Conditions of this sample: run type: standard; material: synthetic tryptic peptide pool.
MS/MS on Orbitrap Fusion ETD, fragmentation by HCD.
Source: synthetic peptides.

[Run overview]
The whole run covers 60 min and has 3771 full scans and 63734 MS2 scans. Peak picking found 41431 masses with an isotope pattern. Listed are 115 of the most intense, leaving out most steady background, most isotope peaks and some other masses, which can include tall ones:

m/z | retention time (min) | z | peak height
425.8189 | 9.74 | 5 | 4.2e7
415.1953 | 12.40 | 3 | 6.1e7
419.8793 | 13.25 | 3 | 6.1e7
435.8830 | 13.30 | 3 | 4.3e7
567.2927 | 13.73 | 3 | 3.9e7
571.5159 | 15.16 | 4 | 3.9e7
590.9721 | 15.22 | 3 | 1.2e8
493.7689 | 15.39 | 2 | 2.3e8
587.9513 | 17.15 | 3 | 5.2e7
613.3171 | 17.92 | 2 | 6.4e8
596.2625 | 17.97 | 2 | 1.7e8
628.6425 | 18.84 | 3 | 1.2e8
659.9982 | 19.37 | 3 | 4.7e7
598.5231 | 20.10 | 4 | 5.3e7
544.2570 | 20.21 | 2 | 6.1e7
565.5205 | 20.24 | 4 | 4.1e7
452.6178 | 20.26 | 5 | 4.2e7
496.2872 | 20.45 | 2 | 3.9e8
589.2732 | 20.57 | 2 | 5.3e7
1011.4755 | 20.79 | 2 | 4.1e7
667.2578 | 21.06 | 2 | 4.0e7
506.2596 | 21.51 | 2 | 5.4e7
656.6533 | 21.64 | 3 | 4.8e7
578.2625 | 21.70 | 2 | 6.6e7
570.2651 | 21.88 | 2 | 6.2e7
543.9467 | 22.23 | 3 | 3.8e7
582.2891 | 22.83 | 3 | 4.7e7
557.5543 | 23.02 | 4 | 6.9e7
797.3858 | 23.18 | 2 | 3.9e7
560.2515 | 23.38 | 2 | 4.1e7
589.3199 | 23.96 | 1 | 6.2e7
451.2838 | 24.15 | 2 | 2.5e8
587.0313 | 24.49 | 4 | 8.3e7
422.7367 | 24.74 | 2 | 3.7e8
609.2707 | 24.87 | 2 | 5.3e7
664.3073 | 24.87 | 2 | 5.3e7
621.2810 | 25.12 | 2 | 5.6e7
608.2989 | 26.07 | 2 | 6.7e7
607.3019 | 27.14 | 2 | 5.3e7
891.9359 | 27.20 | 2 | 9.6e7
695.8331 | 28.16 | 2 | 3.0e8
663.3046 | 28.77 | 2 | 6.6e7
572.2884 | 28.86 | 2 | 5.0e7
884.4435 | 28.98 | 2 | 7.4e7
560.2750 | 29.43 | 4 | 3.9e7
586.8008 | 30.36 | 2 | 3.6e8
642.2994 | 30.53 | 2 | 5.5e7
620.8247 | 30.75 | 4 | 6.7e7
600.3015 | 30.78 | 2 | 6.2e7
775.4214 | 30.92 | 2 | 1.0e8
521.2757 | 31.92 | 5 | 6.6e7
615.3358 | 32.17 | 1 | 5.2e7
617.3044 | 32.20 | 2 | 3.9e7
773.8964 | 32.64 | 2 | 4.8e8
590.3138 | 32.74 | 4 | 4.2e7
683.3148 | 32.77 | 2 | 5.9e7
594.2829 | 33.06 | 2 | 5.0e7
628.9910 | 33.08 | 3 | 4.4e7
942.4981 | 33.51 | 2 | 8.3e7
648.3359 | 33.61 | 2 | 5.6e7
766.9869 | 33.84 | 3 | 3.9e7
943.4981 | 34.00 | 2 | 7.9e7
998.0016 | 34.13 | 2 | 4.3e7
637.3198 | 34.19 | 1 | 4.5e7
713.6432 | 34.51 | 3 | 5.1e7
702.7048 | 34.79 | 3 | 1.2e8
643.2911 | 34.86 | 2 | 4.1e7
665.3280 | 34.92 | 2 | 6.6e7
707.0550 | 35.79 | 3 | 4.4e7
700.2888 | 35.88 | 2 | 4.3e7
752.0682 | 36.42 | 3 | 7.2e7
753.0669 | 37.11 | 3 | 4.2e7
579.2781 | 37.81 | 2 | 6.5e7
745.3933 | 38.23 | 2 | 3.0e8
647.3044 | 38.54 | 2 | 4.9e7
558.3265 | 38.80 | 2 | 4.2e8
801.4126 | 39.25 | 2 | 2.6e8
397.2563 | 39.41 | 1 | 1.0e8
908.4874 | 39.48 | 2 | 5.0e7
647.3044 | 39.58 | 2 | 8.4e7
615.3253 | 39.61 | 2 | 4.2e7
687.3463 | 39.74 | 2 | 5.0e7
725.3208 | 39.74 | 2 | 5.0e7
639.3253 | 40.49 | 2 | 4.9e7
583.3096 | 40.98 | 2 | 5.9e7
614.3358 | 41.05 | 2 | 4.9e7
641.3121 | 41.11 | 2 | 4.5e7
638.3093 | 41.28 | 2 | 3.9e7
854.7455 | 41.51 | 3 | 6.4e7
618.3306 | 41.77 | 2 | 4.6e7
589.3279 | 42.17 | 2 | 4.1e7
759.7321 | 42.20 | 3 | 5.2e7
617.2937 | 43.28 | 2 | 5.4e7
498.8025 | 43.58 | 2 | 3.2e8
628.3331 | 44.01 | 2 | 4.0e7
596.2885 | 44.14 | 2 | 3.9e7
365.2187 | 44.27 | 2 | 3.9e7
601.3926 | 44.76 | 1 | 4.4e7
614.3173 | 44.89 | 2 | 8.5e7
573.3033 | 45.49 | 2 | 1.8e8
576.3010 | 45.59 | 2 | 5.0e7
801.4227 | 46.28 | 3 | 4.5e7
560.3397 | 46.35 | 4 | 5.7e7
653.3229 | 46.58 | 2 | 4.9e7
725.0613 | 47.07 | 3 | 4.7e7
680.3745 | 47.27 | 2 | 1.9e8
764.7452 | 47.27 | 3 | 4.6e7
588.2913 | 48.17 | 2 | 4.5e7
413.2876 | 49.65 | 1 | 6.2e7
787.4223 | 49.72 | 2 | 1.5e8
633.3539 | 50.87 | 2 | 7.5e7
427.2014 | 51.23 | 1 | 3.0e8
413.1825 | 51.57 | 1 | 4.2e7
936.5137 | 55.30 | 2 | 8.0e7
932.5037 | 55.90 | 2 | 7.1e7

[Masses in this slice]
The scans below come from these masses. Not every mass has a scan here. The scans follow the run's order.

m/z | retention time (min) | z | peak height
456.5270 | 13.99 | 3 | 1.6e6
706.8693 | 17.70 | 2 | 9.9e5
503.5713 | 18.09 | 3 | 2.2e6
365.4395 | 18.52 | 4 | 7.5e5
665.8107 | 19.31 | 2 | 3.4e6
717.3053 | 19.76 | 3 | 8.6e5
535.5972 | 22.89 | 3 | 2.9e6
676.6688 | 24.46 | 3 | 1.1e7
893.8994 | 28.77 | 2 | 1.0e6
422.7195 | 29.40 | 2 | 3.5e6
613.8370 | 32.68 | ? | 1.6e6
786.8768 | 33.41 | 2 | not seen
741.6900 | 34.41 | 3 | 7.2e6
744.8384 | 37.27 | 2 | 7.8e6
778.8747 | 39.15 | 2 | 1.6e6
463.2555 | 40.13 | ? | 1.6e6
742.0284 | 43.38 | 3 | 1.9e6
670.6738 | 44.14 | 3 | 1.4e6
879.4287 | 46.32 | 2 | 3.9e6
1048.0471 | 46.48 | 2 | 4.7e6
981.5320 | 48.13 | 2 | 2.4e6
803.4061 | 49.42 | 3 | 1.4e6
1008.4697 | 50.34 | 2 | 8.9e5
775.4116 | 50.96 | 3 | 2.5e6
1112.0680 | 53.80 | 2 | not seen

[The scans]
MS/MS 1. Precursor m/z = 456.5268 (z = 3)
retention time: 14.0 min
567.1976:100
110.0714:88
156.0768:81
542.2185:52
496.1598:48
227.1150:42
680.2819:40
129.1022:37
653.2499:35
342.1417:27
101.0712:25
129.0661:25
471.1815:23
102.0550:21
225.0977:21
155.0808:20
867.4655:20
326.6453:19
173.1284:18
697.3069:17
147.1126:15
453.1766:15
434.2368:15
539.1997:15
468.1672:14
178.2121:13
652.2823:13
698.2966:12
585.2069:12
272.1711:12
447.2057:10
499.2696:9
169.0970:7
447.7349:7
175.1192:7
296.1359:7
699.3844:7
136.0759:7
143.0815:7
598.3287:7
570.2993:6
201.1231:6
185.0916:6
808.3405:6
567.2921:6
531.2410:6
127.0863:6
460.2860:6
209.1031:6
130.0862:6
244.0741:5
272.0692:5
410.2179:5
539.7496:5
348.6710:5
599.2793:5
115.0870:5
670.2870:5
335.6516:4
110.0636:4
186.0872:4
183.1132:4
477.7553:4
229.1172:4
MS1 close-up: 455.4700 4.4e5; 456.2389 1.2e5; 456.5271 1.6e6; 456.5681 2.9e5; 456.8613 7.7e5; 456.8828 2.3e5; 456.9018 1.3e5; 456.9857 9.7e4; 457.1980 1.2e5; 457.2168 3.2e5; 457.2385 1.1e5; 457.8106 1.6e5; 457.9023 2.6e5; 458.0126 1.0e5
Potential peptides:
1. EC(cam)SHALQAEDAH, firm
Annotation: 101.0712 -> imm(Q); 102.0550 -> a1; 110.0714 -> imm(H); 156.0768 -> y1; 209.1031 -> y2-H2O; 225.0977 -> int. SH; 227.1150 -> y2; 272.0692 -> b2-H2O; 296.1359 -> int. SHA; 326.6453 -> y6-H2O++; 335.6516 -> y6++; 342.1417 -> y3; 453.1766 -> y4-H2O; 471.1815 -> y4; 496.1598 -> b4-H2O; 531.2410 -> y10-NH3++; 539.7496 -> y10++; 542.2185 -> y5; 567.1976 -> b5-H2O; 585.2069 -> b5; 652.2823 -> y6-H2O; 653.2499 -> y6-NH3; 670.2870 -> y6; 680.2819 -> b6-H2O; 698.2966 -> b6; 808.3405 -> b7-H2O

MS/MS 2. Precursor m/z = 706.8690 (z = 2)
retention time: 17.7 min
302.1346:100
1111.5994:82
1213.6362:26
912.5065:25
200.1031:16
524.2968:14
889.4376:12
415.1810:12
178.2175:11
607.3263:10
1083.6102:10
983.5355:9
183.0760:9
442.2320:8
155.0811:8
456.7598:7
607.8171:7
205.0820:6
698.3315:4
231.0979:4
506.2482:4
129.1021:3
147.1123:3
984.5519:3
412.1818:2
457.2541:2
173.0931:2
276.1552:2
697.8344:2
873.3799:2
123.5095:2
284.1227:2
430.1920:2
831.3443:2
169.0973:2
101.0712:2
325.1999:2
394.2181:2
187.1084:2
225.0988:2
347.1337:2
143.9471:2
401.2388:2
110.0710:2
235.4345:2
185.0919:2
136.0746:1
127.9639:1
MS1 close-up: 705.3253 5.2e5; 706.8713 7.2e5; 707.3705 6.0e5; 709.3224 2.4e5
Potential peptides:
1. AQPARPPPPAQPGE, good
Annotation: 101.0712 -> imm(Q); 155.0811 -> int. PG; 169.0973 -> int. PA; 183.0760 -> b2-NH3; 200.1031 -> b2; 205.0820 -> y2; 284.1227 -> y3-H2O; 302.1346 -> y3; 325.1999 -> int. PAR; 412.1818 -> y4-H2O; 430.1920 -> y4; 456.7598 -> b9++; 457.2541 -> b9++ iso1; 524.2968 -> b5; 607.3263 -> y12++; 889.4376 -> y9; 912.5065 -> b9; 983.5355 -> b10; 984.5519 -> b10 iso1; 1083.6102 -> a11; 1111.5994 -> b11; 1213.6362 -> y12

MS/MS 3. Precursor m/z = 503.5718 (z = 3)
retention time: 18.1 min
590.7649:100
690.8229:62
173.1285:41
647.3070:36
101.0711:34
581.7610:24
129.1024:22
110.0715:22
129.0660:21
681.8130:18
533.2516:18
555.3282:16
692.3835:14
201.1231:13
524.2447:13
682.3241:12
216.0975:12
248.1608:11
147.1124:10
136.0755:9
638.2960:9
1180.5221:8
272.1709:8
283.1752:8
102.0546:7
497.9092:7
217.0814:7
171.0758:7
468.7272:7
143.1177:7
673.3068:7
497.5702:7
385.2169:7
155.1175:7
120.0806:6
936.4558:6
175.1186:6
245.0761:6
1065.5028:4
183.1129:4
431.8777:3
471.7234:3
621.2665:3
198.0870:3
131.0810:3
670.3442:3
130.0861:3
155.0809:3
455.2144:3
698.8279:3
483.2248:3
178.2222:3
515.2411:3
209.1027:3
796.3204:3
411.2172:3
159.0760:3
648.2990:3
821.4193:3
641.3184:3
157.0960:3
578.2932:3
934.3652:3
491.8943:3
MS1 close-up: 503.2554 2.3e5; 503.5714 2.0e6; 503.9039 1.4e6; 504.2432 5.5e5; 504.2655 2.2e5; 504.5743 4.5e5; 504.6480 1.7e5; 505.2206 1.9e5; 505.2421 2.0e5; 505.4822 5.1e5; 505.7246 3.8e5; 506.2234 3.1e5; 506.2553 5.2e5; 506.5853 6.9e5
Potential peptides:
1. SQLDEDEHGLHTK, firm
Annotation: 101.0711 -> imm(Q); 102.0546 -> imm(E); 110.0715 -> imm(H); 129.1024 -> y1-H2O; 130.0861 -> y1-NH3; 147.1124 -> y1; 198.0870 -> b2-H2O; 216.0975 -> b2; 217.0814 -> int. DE-CO; 245.0761 -> int. DE; 248.1608 -> y2; 385.2169 -> y3; 411.2172 -> y7++; 431.8777 -> y11+++; 468.7272 -> y8++; 497.5702 -> p-H2O+++; 497.9092 -> p-H2O+++ iso1; 524.2447 -> y9-H2O++; 533.2516 -> y9++; 555.3282 -> y5; 581.7610 -> y10-H2O++; 590.7649 -> y10++; 638.2960 -> y11-H2O++; 647.3070 -> y11++; 692.3835 -> y6; 821.4193 -> y7; 936.4558 -> y8; 1065.5028 -> y9; 1180.5221 -> y10

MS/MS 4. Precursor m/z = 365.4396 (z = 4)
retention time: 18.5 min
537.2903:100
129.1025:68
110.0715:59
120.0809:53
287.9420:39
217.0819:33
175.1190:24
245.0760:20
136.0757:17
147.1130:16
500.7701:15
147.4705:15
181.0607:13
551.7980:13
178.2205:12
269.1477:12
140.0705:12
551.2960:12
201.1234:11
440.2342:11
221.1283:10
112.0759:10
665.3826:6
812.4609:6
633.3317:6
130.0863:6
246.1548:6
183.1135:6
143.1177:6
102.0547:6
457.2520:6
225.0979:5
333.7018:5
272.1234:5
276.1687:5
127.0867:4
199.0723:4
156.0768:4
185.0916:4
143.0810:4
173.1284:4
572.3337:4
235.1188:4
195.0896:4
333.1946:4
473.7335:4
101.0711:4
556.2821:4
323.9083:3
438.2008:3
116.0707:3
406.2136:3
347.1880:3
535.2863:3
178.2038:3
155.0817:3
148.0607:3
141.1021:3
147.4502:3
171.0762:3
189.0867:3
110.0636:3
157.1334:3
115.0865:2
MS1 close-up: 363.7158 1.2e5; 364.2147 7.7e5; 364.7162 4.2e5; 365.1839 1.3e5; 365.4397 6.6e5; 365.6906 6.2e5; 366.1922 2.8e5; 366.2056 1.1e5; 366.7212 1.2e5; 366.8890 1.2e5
Potential peptides:
1. LDETSTFKPGHAR, firm
Annotation: 102.0547 -> imm(E); 110.0715 -> imm(H); 120.0809 -> imm(F); 127.0867 -> int. PG-CO; 155.0817 -> int. PG; 171.0762 -> int. TS-H2O; 175.1190 -> y1; 189.0867 -> int. TS; 195.0896 -> int. GH; 201.1234 -> a2; 217.0819 -> int. DE-CO; 245.0760 -> int. DE; 246.1548 -> y2; 269.1477 -> y5++; 276.1687 -> int. FK; 333.1946 -> y6++; 440.2342 -> y4; 457.2520 -> y8++; 500.7701 -> y9++; 537.2903 -> y5; 551.2960 -> y10++; 551.7980 -> y10++ iso1; 665.3826 -> y6; 812.4609 -> y7

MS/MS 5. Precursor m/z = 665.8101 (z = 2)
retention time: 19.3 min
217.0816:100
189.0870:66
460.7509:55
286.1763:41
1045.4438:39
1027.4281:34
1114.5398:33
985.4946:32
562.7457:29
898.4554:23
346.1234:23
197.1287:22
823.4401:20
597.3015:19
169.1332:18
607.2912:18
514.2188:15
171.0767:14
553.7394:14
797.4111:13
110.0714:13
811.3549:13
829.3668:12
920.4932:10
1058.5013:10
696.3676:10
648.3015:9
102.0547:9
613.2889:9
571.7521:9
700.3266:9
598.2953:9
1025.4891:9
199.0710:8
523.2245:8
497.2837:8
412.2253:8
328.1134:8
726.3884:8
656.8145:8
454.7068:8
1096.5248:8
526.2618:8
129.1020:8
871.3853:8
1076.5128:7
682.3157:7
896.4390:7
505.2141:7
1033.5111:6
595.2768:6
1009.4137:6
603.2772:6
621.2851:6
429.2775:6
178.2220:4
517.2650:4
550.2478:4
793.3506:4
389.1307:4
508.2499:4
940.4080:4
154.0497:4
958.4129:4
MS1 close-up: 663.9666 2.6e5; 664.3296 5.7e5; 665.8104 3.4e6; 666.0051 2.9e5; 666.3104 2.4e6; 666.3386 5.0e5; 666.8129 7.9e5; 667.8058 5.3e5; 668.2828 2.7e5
Potential peptides:
1. SEESTTVHSSPVA, firm
Annotation: 102.0547 -> imm(E); 110.0714 -> imm(H); 169.1332 -> int. PV-CO; 189.0870 -> a2; 197.1287 -> int. PV; 199.0710 -> b2-H2O; 217.0816 -> b2; 286.1763 -> y3; 328.1134 -> b3-H2O; 346.1234 -> b3; 514.2188 -> b10-H2O++; 523.2245 -> b10++; 562.7457 -> b11-H2O++; 571.7521 -> b11++; 597.3015 -> y6; 598.2953 -> y6 iso1; 613.2889 -> y12-H2O++; 621.2851 -> b12++; 696.3676 -> y7; 797.4111 -> y8; 871.3853 -> b8; 898.4554 -> y9; 940.4080 -> b9-H2O; 958.4129 -> b9; 985.4946 -> y10; 1027.4281 -> b10-H2O; 1045.4438 -> b10; 1096.5248 -> y11-H2O; 1114.5398 -> y11

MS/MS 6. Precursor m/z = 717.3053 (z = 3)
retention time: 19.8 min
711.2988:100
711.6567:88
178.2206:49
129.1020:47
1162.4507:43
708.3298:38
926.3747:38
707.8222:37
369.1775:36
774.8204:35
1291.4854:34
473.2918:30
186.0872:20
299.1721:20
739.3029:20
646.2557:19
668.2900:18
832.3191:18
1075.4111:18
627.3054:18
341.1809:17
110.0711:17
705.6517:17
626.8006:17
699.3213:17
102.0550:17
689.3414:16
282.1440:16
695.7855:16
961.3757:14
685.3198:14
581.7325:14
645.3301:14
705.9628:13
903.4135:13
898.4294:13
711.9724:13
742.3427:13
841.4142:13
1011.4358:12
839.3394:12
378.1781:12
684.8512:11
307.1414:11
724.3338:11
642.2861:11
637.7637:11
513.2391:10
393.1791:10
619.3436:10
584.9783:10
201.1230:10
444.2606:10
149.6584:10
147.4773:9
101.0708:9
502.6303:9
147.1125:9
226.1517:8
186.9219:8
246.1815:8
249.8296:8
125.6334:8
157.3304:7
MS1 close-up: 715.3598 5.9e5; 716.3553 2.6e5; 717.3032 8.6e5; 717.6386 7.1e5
Potential peptides:
1. QGLSSEASVESNEDSDHAC(cam)K, firm
Annotation: 101.0708 -> a1; 102.0550 -> imm(E); 110.0711 -> imm(H); 129.1020 -> y1-H2O; 147.1125 -> y1; 186.0872 -> b2; 201.1230 -> int. LS; 282.1440 -> b3-NH3; 299.1721 -> b3; 307.1414 -> y2; 369.1775 -> b4-NH3; 378.1781 -> y3; 581.7325 -> y10++; 646.2557 -> y11++; 695.7855 -> y12++; 711.2988 -> p-H2O+++; 739.3029 -> y13++; 742.3427 -> b8-H2O; 774.8204 -> y14++; 832.3191 -> y7; 839.3394 -> y15++; 841.4142 -> b9-H2O; 926.3747 -> y17++; 961.3757 -> y8; 1011.4358 -> y19++; 1075.4111 -> y9; 1162.4507 -> y10; 1291.4854 -> y11

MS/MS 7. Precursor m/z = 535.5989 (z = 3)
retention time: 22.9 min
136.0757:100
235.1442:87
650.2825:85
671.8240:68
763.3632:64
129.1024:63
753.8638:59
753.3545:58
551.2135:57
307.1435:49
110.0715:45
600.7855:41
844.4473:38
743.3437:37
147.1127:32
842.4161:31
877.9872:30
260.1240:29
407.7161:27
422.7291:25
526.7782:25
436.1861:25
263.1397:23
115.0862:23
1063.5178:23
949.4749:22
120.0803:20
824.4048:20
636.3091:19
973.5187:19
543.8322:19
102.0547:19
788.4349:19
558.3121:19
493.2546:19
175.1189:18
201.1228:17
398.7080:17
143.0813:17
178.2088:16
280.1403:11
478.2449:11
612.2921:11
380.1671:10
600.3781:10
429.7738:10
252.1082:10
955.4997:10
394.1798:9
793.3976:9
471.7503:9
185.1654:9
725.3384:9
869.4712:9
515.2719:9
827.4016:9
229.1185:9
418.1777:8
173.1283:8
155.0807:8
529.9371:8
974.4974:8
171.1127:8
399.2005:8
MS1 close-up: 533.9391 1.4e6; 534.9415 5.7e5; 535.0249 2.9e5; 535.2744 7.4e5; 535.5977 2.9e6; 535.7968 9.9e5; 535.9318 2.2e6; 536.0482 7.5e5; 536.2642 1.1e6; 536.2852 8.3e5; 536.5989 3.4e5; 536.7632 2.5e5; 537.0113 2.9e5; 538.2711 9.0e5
Potential peptides:
1. VYAAHNSVIVDEC(cam)K, firm
Annotation: 102.0547 -> imm(E); 110.0715 -> imm(H); 115.0862 -> int. AA-CO; 129.1024 -> y1-H2O; 136.0757 -> imm(Y); 143.0813 -> int. AA; 147.1127 -> y1; 235.1442 -> a2; 252.1082 -> int. HN; 263.1397 -> b2; 280.1403 -> int. AAH; 307.1435 -> y2; 394.1798 -> int. AAHN; 418.1777 -> y3-H2O; 436.1861 -> y3; 551.2135 -> y4; 600.7855 -> y10++; 636.3091 -> y11++; 650.2825 -> y5; 671.8240 -> y12++; 725.3384 -> b7-H2O; 743.3437 -> b7; 753.3545 -> y13++; 753.8638 -> y13++ iso1; 763.3632 -> y6; 824.4048 -> b8-H2O; 842.4161 -> b8; 949.4749 -> y8; 955.4997 -> b9; 1063.5178 -> y9

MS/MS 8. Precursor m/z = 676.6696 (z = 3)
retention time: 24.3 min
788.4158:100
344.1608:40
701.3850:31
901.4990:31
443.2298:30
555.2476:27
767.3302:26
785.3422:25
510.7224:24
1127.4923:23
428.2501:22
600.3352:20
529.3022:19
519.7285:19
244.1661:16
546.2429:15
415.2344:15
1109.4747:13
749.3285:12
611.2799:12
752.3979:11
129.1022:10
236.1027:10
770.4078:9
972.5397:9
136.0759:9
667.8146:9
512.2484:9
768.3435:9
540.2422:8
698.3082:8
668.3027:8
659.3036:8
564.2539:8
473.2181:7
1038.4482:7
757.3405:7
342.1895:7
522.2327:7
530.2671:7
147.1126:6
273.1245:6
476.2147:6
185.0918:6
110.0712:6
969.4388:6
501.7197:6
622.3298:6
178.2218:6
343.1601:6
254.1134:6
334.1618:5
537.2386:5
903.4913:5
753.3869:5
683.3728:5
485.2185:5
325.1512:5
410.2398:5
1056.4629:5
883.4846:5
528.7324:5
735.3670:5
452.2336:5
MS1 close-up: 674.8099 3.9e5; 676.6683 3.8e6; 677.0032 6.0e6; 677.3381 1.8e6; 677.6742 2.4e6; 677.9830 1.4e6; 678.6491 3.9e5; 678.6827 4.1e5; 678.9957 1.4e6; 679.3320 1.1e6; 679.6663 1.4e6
Potential peptides:
1. TDHSVASSPSSAISTATPSPK, firm
Annotation: 110.0712 -> imm(H); 129.1022 -> y1-H2O; 147.1126 -> y1; 185.0918 -> int. SP; 244.1661 -> y2; 342.1895 -> y7-H2O++; 343.1601 -> int. ASSP; 410.2398 -> y4-H2O; 428.2501 -> y4; 476.2147 -> b10-H2O++; 485.2185 -> b10++; 512.2484 -> a5; 519.7285 -> b11-H2O++; 522.2327 -> b5-H2O; 528.7324 -> b11++; 529.3022 -> y5; 540.2422 -> b5; 555.2476 -> b12-H2O++; 564.2539 -> b12++; 600.3352 -> y6; 611.2799 -> b6; 622.3298 -> y13++; 683.3728 -> y7-H2O; 698.3082 -> b7; 701.3850 -> y7; 757.3405 -> a8; 767.3302 -> b8-H2O; 768.3435 -> b8-H2O iso1; 770.4078 -> y8-H2O; 785.3422 -> b8; 788.4158 -> y8; 883.4846 -> y9-H2O; 901.4990 -> y9; 969.4388 -> b10; 972.5397 -> y10; 1038.4482 -> b11-H2O; 1056.4629 -> b11; 1109.4747 -> b12-H2O; 1127.4923 -> b12

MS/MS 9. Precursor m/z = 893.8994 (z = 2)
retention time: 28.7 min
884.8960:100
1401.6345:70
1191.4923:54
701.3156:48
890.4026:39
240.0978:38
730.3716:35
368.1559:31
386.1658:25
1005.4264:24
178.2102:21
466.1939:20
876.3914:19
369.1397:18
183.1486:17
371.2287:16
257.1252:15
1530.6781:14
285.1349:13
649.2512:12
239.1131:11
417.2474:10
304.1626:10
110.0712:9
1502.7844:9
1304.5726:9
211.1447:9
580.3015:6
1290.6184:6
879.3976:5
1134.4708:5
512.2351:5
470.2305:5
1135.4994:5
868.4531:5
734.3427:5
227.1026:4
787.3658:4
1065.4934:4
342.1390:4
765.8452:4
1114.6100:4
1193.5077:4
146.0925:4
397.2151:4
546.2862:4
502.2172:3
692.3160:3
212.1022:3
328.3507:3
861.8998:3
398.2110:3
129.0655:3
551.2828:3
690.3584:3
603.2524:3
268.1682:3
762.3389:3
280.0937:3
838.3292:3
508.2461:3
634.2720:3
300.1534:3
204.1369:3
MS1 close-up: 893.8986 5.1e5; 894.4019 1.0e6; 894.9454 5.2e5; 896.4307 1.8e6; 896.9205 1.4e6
Potential peptides:
1. QQEPLGEDC(cam)PSELRE, firm
Annotation: 183.1486 -> int. PL-CO; 211.1447 -> int. PL; 227.1026 -> int. EP; 239.1131 -> b2-H2O; 240.0978 -> b2-NH3; 257.1252 -> b2; 268.1682 -> int. PLG; 300.1534 -> int. LGE; 304.1626 -> y2; 368.1559 -> b3-H2O; 369.1397 -> b3-NH3; 386.1658 -> b3; 417.2474 -> y3; 466.1939 -> b4-NH3; 512.2351 -> int. PLGED; 546.2862 -> y4; 692.3160 -> y12-H2O++; 701.3156 -> y12++; 730.3716 -> y6; 765.8452 -> y13++; 879.3976 -> b8-H2O; 884.8960 -> p-H2O++; 890.4026 -> y7; 1005.4264 -> y8; 1134.4708 -> y9; 1191.4923 -> y10; 1304.5726 -> y11; 1401.6345 -> y12; 1530.6781 -> y13

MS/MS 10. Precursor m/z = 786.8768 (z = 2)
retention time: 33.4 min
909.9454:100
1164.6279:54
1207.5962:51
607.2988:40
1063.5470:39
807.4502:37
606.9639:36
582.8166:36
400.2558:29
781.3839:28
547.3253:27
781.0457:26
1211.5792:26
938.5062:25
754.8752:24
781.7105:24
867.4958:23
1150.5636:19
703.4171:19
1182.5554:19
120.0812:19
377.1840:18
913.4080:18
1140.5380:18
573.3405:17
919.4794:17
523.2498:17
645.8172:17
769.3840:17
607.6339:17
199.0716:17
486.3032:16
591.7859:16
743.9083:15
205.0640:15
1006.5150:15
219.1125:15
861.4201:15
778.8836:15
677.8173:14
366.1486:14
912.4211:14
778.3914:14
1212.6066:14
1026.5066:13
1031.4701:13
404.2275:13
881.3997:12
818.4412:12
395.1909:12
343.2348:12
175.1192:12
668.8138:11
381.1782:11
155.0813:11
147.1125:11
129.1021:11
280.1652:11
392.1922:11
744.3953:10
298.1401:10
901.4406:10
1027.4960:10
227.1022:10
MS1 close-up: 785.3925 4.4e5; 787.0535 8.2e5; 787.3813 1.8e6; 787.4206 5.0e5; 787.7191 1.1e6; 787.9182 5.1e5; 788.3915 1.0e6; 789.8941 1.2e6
Potential peptides:
1. FAM(ox)GSGSTDGVFGPVK, firm
Annotation: 120.0812 -> imm(F); 129.1021 -> y1-H2O; 147.1125 -> y1; 219.1125 -> b2; 343.2348 -> y3; 366.1486 -> b3; 400.2558 -> y4; 547.3253 -> y5; 645.8172 -> y14-CH4SO++; 668.8138 -> y14-H2O++; 677.8173 -> y14++; 703.4171 -> y7; 754.8752 -> p-CH4SO++; 818.4412 -> y8; 919.4794 -> y9; 1006.5150 -> y10; 1063.5470 -> y11; 1150.5636 -> y12; 1207.5962 -> y13

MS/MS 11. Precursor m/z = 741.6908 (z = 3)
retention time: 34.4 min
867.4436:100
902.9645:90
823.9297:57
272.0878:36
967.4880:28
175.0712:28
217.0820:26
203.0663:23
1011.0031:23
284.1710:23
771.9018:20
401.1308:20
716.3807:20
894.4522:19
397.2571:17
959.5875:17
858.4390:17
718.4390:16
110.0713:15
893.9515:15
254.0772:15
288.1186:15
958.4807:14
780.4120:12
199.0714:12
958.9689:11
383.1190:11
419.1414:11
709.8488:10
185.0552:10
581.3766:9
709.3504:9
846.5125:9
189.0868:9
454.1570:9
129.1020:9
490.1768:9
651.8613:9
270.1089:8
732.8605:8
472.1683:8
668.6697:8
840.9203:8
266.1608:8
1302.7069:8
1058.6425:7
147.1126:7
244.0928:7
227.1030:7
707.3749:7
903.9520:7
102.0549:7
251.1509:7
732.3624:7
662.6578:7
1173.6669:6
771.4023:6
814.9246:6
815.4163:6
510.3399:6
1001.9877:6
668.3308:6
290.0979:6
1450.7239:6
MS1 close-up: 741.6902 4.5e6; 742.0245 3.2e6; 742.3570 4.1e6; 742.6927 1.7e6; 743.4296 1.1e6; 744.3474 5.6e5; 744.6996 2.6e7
Potential peptides:
1. DSSEASSQEEDVLQHAIIHK, firm
Annotation: 102.0549 -> imm(E); 110.0713 -> imm(H); 129.1020 -> y1-H2O; 147.1126 -> y1; 175.0712 -> a2; 185.0552 -> b2-H2O; 189.0868 -> int. SE-CO; 199.0714 -> int. SE-H2O; 203.0663 -> b2; 217.0820 -> int. SE; 251.1509 -> int. IH; 266.1608 -> y2-H2O; 270.1089 -> int. SEA-H2O; 272.0878 -> b3-H2O; 284.1710 -> y2; 288.1186 -> int. SEA; 290.0979 -> b3; 397.2571 -> y3; 401.1308 -> b4-H2O; 419.1414 -> b4; 472.1683 -> b5-H2O; 490.1768 -> b5; 510.3399 -> y4; 581.3766 -> y5; 651.8613 -> y11++; 707.3749 -> y12-H2O++; 716.3807 -> y12++; 718.4390 -> y6; 771.4023 -> y13-H2O++; 771.9018 -> y13-NH3++; 780.4120 -> y13++; 814.9246 -> y14-H2O++; 815.4163 -> y14-NH3++; 823.9297 -> y14++; 858.4390 -> y15-H2O++; 867.4436 -> y15++; 893.9515 -> y16-H2O++; 894.4522 -> y16-NH3++; 902.9645 -> y16++; 958.4807 -> y17-H2O++; 958.9689 -> y17-NH3++; 959.5875 -> y8; 967.4880 -> y17++; 1001.9877 -> y18-H2O++; 1011.0031 -> y18++; 1058.6425 -> y9; 1173.6669 -> y10; 1302.7069 -> y11

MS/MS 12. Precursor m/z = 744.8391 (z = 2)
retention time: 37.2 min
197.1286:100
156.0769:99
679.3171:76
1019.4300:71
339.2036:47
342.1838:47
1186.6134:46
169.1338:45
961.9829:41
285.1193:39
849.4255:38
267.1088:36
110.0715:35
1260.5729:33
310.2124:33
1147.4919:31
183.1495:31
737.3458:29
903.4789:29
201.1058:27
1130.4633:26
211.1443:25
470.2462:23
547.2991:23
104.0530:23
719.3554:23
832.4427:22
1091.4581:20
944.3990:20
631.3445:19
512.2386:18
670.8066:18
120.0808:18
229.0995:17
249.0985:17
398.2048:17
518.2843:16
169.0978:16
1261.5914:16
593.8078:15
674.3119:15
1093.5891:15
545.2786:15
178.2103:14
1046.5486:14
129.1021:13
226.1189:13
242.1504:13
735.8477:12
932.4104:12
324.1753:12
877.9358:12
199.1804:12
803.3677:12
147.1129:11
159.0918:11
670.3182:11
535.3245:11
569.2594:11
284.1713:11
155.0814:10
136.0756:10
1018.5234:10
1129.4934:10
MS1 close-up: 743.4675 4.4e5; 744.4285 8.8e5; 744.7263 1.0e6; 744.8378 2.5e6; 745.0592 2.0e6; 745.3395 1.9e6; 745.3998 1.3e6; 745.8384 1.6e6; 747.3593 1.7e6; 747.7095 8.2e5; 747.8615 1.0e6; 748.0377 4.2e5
Potential peptides:
1. MPLQSEEEFIEH, tentative
2. MPLQSEEEFLEH, tentative
Annotation (top candidate): 104.0530 -> imm(M); 110.0715 -> imm(H); 120.0808 -> imm(F); 156.0769 -> y1; 183.1495 -> int. PL-CO; 201.1058 -> a2; 211.1443 -> int. PL; 229.0995 -> b2; 242.1504 -> int. LQ; 267.1088 -> y2-H2O; 285.1193 -> y2; 324.1753 -> b3-H2O; 339.2036 -> int. PLQ; 342.1838 -> b3; 398.2048 -> y3; 470.2462 -> b4; 545.2786 -> y4; 670.3182 -> y11-H2O++; 670.8066 -> y11-NH3++; 674.3119 -> y5; 679.3171 -> y11++; 735.8477 -> p-H2O++; 803.3677 -> y6; 932.4104 -> y7; 944.3990 -> b8; 1019.4300 -> y8; 1091.4581 -> b9; 1129.4934 -> y9-H2O; 1130.4633 -> y9-NH3; 1147.4919 -> y9; 1260.5729 -> y10; 1261.5914 -> y10 iso1

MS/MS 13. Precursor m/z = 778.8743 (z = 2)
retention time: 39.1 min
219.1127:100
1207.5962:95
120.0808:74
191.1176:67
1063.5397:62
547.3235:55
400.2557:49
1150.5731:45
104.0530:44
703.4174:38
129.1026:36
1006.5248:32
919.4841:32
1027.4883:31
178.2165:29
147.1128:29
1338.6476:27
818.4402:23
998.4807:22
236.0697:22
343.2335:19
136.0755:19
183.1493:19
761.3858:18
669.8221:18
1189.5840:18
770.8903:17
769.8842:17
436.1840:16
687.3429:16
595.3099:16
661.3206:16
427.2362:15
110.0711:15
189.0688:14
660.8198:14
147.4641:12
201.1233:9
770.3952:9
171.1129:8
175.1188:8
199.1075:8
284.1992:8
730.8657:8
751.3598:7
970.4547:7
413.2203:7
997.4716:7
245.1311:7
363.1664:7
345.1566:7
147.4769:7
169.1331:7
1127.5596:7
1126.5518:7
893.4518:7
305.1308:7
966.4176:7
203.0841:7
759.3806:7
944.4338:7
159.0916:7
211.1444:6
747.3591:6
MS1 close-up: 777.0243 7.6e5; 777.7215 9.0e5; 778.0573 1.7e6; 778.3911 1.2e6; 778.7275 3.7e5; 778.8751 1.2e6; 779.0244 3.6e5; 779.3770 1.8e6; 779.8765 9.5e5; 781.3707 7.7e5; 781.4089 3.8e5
Against scan 10, this peptide measures about 16.01 Da lighter. Recurring here: that scan's y5, y7, y8, y9, y10, y11, y12 and y13. Moved by the same mass, divided by the ion's charge: that scan's y14++ to 669.8221.
Potential peptides:
1. FAMGSGSTDGVFGPVK, firm
Annotation: 104.0530 -> imm(M); 120.0808 -> imm(F); 129.1026 -> y1-H2O; 147.1128 -> y1; 189.0688 -> int. MG; 191.1176 -> a2; 203.0841 -> int. AM; 219.1127 -> b2; 343.2335 -> y3; 400.2557 -> y4; 547.3235 -> y5; 660.8198 -> y14-H2O++; 661.3206 -> y14-H2O++ iso1; 669.8221 -> y14++; 703.4174 -> y7; 818.4402 -> y8; 919.4841 -> y9; 1006.5248 -> y10; 1063.5397 -> y11; 1150.5731 -> y12; 1189.5840 -> y13-H2O; 1207.5962 -> y13; 1338.6476 -> y14

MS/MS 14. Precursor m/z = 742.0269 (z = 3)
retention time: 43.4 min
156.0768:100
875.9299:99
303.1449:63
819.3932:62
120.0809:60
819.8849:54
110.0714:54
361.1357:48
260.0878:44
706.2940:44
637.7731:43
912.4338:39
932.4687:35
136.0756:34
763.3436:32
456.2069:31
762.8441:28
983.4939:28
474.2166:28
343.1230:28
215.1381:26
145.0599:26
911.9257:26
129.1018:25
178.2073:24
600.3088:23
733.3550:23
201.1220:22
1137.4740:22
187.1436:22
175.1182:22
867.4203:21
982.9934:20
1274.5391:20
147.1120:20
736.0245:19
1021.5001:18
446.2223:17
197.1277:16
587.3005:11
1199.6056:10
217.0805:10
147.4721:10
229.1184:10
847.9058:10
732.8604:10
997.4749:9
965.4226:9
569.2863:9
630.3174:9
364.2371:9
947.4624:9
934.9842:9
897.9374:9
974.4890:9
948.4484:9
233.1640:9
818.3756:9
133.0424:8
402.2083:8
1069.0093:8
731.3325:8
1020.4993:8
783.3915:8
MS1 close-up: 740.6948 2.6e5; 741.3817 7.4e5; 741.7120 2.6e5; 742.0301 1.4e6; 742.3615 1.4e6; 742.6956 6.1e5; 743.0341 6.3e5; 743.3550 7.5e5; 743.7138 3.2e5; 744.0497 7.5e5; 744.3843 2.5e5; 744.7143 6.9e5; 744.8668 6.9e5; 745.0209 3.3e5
Potential peptides:
1. SGDTLLLLHHGDFSAEEVFH, firm
Annotation: 110.0714 -> imm(H); 120.0809 -> imm(F); 145.0599 -> b2; 156.0768 -> y1; 187.1436 -> int. TL-CO; 197.1277 -> int. TL-H2O; 201.1220 -> int. EV-CO; 215.1381 -> int. TL; 217.0805 -> int. DT; 229.1184 -> int. EV; 260.0878 -> b3; 303.1449 -> y2; 343.1230 -> b4-H2O; 361.1357 -> b4; 364.2371 -> int. LLH; 402.2083 -> y3; 446.2223 -> a5; 456.2069 -> b5-H2O; 474.2166 -> b5; 569.2863 -> b6-H2O; 587.3005 -> b6; 630.3174 -> b12++; 637.7731 -> y11++; 706.2940 -> y12++; 731.3325 -> y6; 736.0245 -> p-H2O+++; 762.8441 -> y13++; 763.3436 -> y13++ iso1; 818.3756 -> y7; 819.3932 -> y14++; 819.8849 -> y14++ iso1; 875.9299 -> y15++; 911.9257 -> b17++; 912.4338 -> b17++ iso1; 932.4687 -> y16++; 965.4226 -> y8; 982.9934 -> y17++; 983.4939 -> y17++ iso1; 1069.0093 -> y19++; 1137.4740 -> y10; 1274.5391 -> y11

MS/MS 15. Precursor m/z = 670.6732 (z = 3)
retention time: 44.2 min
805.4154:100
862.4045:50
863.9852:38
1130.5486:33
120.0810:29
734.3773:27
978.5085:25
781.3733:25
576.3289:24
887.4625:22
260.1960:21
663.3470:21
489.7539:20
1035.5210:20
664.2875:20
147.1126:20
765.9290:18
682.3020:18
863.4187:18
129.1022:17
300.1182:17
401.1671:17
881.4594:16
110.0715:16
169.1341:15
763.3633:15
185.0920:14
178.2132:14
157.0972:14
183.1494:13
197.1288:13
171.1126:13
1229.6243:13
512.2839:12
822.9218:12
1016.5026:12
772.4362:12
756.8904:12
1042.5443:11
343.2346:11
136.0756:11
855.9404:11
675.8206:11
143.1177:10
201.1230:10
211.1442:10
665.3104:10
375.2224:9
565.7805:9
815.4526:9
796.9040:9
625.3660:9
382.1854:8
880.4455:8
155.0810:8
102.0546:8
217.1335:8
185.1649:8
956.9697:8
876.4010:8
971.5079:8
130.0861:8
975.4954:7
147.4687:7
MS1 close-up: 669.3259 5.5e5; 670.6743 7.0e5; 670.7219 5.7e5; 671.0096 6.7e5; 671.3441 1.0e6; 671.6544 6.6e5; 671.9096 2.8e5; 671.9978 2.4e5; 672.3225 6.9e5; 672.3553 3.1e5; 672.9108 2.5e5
Potential peptides:
1. PSDTPPSVVNEDFLHDLK, good
Annotation: 102.0546 -> imm(E); 110.0715 -> imm(H); 120.0810 -> imm(F); 129.1022 -> y1-H2O; 130.0861 -> y1-NH3; 147.1126 -> y1; 157.0972 -> a2; 185.0920 -> b2; 260.1960 -> y2; 300.1182 -> b3; 375.2224 -> y3; 401.1671 -> b4; 512.2839 -> y4; 565.7805 -> y9++; 625.3660 -> y5; 664.2875 -> b7-H2O; 682.3020 -> b7; 756.8904 -> y13++; 763.3633 -> b8-H2O; 772.4362 -> y6; 781.3733 -> b8; 796.9040 -> y14-NH3++; 805.4154 -> y14++; 855.9404 -> y15++; 880.4455 -> b9; 887.4625 -> y7; 956.9697 -> y17++; 1016.5026 -> y8; 1130.5486 -> y9; 1229.6243 -> y10

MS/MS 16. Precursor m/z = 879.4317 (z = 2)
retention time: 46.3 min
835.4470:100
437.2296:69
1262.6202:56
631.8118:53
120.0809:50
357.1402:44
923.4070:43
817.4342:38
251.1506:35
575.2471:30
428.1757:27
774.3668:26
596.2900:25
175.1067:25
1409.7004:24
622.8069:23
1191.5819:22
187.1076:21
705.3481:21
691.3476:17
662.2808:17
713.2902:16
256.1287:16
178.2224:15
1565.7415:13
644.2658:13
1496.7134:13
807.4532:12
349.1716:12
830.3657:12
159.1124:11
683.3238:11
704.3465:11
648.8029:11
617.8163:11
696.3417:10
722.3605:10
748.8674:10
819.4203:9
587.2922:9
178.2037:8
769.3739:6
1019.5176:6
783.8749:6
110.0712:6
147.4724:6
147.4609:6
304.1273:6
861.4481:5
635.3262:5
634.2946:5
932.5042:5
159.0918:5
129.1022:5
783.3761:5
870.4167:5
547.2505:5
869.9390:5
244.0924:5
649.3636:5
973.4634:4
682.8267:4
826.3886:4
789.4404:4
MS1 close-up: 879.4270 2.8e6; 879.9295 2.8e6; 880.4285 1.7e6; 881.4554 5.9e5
Potential peptides:
1. LHWPTSLPSGDAFSSVG, firm
Annotation: 110.0712 -> imm(H); 120.0809 -> imm(F); 159.0918 -> imm(W); 159.1124 -> int. SV-CO; 175.1067 -> y2; 187.1076 -> int. SV; 244.0924 -> int. GDA; 251.1506 -> b2; 349.1716 -> y4; 357.1402 -> int. PSGD; 428.1757 -> int. PSGDA; 437.2296 -> b3; 575.2471 -> int. PSGDAF; 587.2922 -> b11-H2O++; 596.2900 -> b11++; 622.8069 -> b12-H2O++; 631.8118 -> b12++; 635.3262 -> b5; 696.3417 -> b13-H2O++; 704.3465 -> b6-H2O; 705.3481 -> b13++; 722.3605 -> b6; 748.8674 -> b14++; 783.3761 -> b15-H2O++; 783.8749 -> b15-H2O++ iso1; 807.4532 -> a7; 817.4342 -> b7-H2O; 835.4470 -> b7; 870.4167 -> p-H2O++; 923.4070 -> y10; 932.5042 -> b8; 1019.5176 -> b9; 1191.5819 -> b11; 1262.6202 -> b12; 1409.7004 -> b13; 1496.7134 -> b14; 1565.7415 -> b15-H2O

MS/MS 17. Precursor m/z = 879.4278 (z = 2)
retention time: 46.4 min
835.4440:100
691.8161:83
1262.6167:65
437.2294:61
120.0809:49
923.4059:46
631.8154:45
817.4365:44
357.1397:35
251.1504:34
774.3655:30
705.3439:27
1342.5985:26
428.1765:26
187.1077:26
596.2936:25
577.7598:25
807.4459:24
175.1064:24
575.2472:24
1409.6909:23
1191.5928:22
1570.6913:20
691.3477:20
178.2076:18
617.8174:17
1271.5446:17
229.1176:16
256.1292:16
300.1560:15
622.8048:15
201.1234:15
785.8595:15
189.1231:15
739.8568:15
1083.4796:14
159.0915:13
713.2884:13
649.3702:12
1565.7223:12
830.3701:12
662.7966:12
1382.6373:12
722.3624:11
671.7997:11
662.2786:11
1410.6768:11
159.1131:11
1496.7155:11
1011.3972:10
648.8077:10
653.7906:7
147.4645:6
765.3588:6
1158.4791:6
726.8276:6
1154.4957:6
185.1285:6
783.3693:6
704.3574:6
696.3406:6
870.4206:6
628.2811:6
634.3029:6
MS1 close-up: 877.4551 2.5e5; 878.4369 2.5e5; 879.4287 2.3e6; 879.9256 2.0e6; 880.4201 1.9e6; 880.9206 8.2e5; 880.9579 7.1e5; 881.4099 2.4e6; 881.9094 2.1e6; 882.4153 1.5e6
The same precursor as scan 16 and at about the same time. The peaks in common include scan 16's b11++, b12, b12++, b13, b13++, b14, y2 and y10.
Potential peptides:
1. LHWPTSLPSGDAFSSVG, firm
Annotation: 120.0809 -> imm(F); 159.0915 -> imm(W); 159.1131 -> int. SV-CO; 175.1064 -> y2; 187.1077 -> int. SV; 201.1234 -> int. SL; 251.1504 -> b2; 357.1397 -> int. PSGD; 428.1765 -> int. PSGDA; 437.2294 -> b3; 575.2472 -> int. PSGDAF; 596.2936 -> b11++; 622.8048 -> b12-H2O++; 631.8154 -> b12++; 696.3406 -> b13-H2O++; 704.3574 -> b6-H2O; 705.3439 -> b13++; 722.3624 -> b6; 739.8568 -> b14-H2O++; 783.3693 -> b15-H2O++; 807.4459 -> a7; 817.4365 -> b7-H2O; 835.4440 -> b7; 870.4206 -> p-H2O++; 923.4059 -> y10; 1191.5928 -> b11; 1262.6167 -> b12; 1409.6909 -> b13; 1410.6768 -> b13 iso1; 1496.7155 -> b14; 1565.7223 -> b15-H2O

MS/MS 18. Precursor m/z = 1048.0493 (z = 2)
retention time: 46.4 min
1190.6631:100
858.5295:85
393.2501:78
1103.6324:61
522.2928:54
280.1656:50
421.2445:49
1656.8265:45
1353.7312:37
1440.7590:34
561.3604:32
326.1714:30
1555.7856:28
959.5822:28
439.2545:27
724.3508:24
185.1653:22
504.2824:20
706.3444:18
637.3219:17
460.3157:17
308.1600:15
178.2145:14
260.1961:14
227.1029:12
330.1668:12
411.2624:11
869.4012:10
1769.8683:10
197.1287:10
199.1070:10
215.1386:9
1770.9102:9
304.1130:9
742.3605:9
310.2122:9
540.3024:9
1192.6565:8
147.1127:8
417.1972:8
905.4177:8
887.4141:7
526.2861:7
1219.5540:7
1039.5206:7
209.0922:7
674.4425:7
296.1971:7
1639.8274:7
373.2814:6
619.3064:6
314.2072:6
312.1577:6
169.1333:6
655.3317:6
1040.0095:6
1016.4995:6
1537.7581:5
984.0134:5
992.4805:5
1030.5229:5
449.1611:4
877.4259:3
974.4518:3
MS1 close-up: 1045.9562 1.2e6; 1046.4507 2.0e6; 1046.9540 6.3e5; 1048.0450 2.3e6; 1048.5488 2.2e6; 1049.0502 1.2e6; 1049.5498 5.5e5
Potential peptides:
1. EPVITDSYSGSTPSITSLIK, firm
Annotation: 147.1127 -> y1; 169.1333 -> int. PV-CO; 197.1287 -> int. PV; 199.1070 -> a2; 209.0922 -> b2-H2O; 215.1386 -> int. IT; 227.1029 -> b2; 260.1961 -> y2; 296.1971 -> int. VIT-H2O; 304.1130 -> int. TDS; 308.1600 -> b3-H2O; 310.2122 -> int. PVI; 312.1577 -> int. ITD-H2O; 314.2072 -> int. VIT; 326.1714 -> b3; 330.1668 -> int. ITD; 373.2814 -> y3; 411.2624 -> a4; 417.1972 -> int. ITDS; 421.2445 -> b4-H2O; 439.2545 -> b4; 460.3157 -> y4; 522.2928 -> b5-H2O; 526.2861 -> int. PVITD; 540.3024 -> b5; 561.3604 -> y5; 637.3219 -> b6-H2O; 655.3317 -> b6; 674.4425 -> y6; 724.3508 -> b7-H2O; 742.3605 -> b7; 858.5295 -> y8; 877.4259 -> a8; 887.4141 -> b8-H2O; 905.4177 -> b8; 959.5822 -> y9; 974.4518 -> b9-H2O; 1039.5206 -> p-NH3++; 1040.0095 -> p-NH3++ iso1; 1103.6324 -> y11; 1190.6631 -> y12; 1219.5540 -> b12-H2O; 1353.7312 -> y13; 1440.7590 -> y14; 1555.7856 -> y15; 1656.8265 -> y16

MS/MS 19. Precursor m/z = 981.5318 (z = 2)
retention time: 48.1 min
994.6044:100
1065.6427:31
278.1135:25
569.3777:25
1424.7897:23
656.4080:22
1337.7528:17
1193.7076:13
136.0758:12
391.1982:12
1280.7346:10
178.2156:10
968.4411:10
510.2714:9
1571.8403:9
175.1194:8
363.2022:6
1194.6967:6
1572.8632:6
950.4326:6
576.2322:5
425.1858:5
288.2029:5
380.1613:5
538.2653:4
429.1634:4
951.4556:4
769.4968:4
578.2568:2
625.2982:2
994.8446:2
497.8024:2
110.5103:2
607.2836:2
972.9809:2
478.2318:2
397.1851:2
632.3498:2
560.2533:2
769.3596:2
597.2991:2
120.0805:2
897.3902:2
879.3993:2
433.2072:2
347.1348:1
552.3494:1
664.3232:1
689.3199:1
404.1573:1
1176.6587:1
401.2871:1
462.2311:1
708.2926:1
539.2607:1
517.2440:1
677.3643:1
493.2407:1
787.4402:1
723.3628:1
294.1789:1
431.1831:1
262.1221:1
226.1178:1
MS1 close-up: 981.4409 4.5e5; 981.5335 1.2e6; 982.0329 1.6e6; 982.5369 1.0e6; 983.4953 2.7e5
Potential peptides:
1. GGYLFSGSQAPQLSPALLR, firm
Annotation: 120.0805 -> imm(F); 136.0758 -> imm(Y); 175.1194 -> y1; 226.1178 -> int. PQ; 278.1135 -> b3; 288.2029 -> y2; 363.2022 -> a4; 391.1982 -> b4; 401.2871 -> y3; 497.8024 -> y9++; 510.2714 -> a5; 538.2653 -> b5; 539.2607 -> b5 iso1; 552.3494 -> y5-NH3; 569.3777 -> y5; 597.2991 -> a6; 607.2836 -> b6-H2O; 625.2982 -> b6; 632.3498 -> y12-NH3++; 656.4080 -> y6; 769.3596 -> b8; 769.4968 -> y7; 879.3993 -> b9-H2O; 950.4326 -> b10-H2O; 968.4411 -> b10; 994.6044 -> y9; 1065.6427 -> y10; 1193.7076 -> y11; 1194.6967 -> y11 iso1; 1280.7346 -> y12; 1337.7528 -> y13; 1424.7897 -> y14; 1571.8403 -> y15; 1572.8632 -> y15 iso1

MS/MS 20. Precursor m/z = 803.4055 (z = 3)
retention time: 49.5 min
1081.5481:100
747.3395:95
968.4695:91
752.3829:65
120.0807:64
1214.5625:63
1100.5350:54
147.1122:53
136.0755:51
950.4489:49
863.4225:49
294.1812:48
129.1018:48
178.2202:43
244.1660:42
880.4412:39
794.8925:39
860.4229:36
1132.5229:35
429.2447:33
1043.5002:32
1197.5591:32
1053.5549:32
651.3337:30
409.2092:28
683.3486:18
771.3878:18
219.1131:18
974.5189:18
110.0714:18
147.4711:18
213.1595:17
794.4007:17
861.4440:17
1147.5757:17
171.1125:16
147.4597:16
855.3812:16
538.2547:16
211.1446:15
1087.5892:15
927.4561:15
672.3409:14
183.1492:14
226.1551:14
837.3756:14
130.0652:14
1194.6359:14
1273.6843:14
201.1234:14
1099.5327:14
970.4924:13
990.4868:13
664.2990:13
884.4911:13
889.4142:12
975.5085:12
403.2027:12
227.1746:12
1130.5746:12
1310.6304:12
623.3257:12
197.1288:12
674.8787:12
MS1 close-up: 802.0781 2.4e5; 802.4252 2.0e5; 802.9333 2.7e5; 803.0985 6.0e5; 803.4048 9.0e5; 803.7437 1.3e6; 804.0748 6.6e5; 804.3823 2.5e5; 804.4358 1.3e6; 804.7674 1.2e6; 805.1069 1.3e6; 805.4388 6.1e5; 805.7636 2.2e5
Potential peptides:
1. GLEEHTSTLLLNGYQTLEDFK, firm
Annotation: 110.0714 -> imm(H); 120.0807 -> imm(F); 129.1018 -> y1-H2O; 136.0755 -> imm(Y); 147.1122 -> y1; 171.1125 -> b2; 227.1746 -> int. LL; 294.1812 -> y2; 409.2092 -> y3; 538.2547 -> y4; 651.3337 -> y5; 683.3486 -> b13++; 752.3829 -> y6; 837.3756 -> b8-H2O; 855.3812 -> b8; 863.4225 -> y7-NH3; 880.4412 -> y7; 927.4561 -> b17-NH3++; 950.4489 -> b9-H2O; 968.4695 -> b9; 1043.5002 -> y8; 1053.5549 -> a10; 1081.5481 -> b10; 1100.5350 -> y9; 1194.6359 -> b11; 1214.5625 -> y10; 1310.6304 -> y11-NH3

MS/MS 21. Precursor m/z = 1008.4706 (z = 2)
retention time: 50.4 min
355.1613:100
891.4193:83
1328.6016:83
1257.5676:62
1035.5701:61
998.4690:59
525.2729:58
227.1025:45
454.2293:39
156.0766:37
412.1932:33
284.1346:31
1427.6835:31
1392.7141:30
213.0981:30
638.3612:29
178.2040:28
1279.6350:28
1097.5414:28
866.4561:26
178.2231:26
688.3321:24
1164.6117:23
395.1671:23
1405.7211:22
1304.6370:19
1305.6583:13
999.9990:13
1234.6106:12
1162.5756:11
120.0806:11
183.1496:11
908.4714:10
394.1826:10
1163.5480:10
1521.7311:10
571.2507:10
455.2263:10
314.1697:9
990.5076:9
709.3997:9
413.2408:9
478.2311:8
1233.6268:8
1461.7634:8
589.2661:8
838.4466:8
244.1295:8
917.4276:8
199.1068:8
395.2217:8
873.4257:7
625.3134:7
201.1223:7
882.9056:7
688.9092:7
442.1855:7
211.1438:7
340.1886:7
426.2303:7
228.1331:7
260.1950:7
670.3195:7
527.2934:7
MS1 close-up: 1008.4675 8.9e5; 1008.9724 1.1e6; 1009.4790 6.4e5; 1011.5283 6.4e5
Potential peptides:
1. FSPEQVAC(cam)VC(cam)EALLQAGH, firm
Annotation: 120.0806 -> imm(F); 156.0766 -> y1; 199.1068 -> int. PE-CO; 213.0981 -> y2; 227.1025 -> int. PE; 228.1331 -> int. QV; 284.1346 -> y3; 314.1697 -> int. EAL; 355.1613 -> int. PEQ; 394.1826 -> y4-H2O; 395.1671 -> y4-NH3; 412.1932 -> y4; 454.2293 -> int. PEQV; 455.2263 -> int. PEQV iso1; 525.2729 -> y5; 571.2507 -> b5-H2O; 589.2661 -> b5; 638.3612 -> y6; 670.3195 -> b6-H2O; 688.3321 -> b6; 709.3997 -> y7; 838.4466 -> y8; 882.9056 -> y16-NH3++; 891.4193 -> y16++; 998.4690 -> y9; 1097.5414 -> y10; 1257.5676 -> y11; 1328.6016 -> y12; 1427.6835 -> y13

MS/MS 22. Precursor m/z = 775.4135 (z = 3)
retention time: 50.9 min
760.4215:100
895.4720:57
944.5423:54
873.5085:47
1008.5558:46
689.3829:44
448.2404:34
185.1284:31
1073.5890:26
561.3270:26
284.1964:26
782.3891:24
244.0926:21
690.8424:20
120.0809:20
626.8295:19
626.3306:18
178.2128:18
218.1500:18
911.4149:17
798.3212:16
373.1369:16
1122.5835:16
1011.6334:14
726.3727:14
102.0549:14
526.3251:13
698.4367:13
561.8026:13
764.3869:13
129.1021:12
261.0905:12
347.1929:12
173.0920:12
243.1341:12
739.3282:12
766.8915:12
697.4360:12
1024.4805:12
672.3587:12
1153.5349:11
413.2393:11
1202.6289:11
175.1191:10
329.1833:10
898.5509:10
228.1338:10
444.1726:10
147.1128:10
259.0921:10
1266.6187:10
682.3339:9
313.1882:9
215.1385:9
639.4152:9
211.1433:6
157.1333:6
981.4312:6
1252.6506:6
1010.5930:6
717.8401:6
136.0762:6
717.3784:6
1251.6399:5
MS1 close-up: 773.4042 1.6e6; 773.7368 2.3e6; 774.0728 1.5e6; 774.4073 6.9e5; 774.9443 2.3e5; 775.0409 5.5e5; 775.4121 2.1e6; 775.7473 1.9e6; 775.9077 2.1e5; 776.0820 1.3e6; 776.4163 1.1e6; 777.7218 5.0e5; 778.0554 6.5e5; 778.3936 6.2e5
Potential peptides:
1. MELAHSLLLNEEALAQITEAK, firm
Annotation: 102.0549 -> imm(E); 129.1021 -> y1-H2O; 147.1128 -> y1; 157.1333 -> int. LA-CO; 185.1284 -> int. LA; 215.1385 -> int. IT; 218.1500 -> y2; 228.1338 -> int. LN; 243.1341 -> int. EL; 244.0926 -> int. NE; 259.0921 -> int. EE; 261.0905 -> b2; 313.1882 -> int. LAQ; 329.1833 -> y3-H2O; 347.1929 -> y3; 373.1369 -> int. NEE; 444.1726 -> int. NEEA; 448.2404 -> y4; 561.3270 -> y5; 561.8026 -> b10++; 626.3306 -> b11++; 626.8295 -> b11++ iso1; 672.3587 -> y6-NH3; 682.3339 -> b12-NH3++; 689.3829 -> y6; 690.8424 -> b12++; 760.4215 -> y7; 782.3891 -> b7; 873.5085 -> y8; 895.4720 -> b8; 944.5423 -> y9; 1008.5558 -> b9; 1073.5890 -> y10; 1202.6289 -> y11; 1251.6399 -> b11; 1252.6506 -> b11 iso1

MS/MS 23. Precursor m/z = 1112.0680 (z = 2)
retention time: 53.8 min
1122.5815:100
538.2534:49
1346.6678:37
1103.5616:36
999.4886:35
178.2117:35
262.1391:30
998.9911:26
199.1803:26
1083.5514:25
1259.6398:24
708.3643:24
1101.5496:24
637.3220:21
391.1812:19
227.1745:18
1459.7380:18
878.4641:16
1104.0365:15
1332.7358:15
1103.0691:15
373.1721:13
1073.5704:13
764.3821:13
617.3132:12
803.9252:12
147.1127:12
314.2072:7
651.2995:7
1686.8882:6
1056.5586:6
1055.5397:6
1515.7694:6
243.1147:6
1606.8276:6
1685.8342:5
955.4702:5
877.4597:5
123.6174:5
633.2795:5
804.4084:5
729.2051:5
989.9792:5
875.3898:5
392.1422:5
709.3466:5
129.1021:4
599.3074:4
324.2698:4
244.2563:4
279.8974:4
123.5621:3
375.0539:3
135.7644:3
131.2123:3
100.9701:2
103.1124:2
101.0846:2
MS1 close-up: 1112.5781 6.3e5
Potential peptides:
1. LISSTDFLSHPFGIAVFEDK, firm
Annotation: 129.1021 -> y1-H2O; 147.1127 -> y1; 199.1803 -> a2; 227.1745 -> b2; 262.1391 -> y2; 314.2072 -> b3; 373.1721 -> y3-H2O; 391.1812 -> y3; 392.1422 -> int. FED; 538.2534 -> y4; 599.3074 -> b6-H2O; 617.3132 -> b6; 637.3220 -> y5; 708.3643 -> y6; 764.3821 -> b7; 803.9252 -> y14++; 804.4084 -> y7-NH3; 877.4597 -> b8; 878.4641 -> y8; 955.4702 -> y17++; 989.9792 -> y18-H2O++; 998.9911 -> y18++; 999.4886 -> y18++ iso1; 1055.5397 -> y19++; 1073.5704 -> a10; 1083.5514 -> b10-H2O; 1101.5496 -> b10; 1103.0691 -> p-H2O++; 1103.5616 -> p-NH3++; 1122.5815 -> y10; 1259.6398 -> y11; 1346.6678 -> y12; 1459.7380 -> y13; 1515.7694 -> b14; 1606.8276 -> y14

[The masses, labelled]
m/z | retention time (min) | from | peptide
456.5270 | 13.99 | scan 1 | EC(cam)SHALQAEDAH
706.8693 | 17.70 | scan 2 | AQPARPPPPAQPGE
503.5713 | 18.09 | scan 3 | SQLDEDEHGLHTK
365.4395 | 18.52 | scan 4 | LDETSTFKPGHAR
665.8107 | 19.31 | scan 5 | SEESTTVHSSPVA
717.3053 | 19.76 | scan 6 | QGLSSEASVESNEDSDHAC(cam)K
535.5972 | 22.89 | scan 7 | VYAAHNSVIVDEC(cam)K
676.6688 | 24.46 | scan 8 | TDHSVASSPSSAISTATPSPK
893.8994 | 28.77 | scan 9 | QQEPLGEDC(cam)PSELRE
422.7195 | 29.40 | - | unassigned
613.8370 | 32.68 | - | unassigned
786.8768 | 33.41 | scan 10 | FAM(ox)GSGSTDGVFGPVK
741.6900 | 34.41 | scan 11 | DSSEASSQEEDVLQHAIIHK
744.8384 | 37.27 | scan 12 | MPLQSEEEFIEH (I or L uncertain)
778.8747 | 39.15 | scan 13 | FAMGSGSTDGVFGPVK
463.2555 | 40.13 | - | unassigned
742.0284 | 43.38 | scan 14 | SGDTLLLLHHGDFSAEEVFH
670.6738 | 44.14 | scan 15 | PSDTPPSVVNEDFLHDLK
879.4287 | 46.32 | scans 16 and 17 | LHWPTSLPSGDAFSSVG
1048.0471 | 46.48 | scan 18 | EPVITDSYSGSTPSITSLIK
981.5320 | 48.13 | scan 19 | GGYLFSGSQAPQLSPALLR
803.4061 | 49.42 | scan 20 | GLEEHTSTLLLNGYQTLEDFK
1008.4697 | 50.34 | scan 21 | FSPEQVAC(cam)VC(cam)EALLQAGH
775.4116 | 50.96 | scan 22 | MELAHSLLLNEEALAQITEAK
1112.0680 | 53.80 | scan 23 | LISSTDFLSHPFGIAVFEDK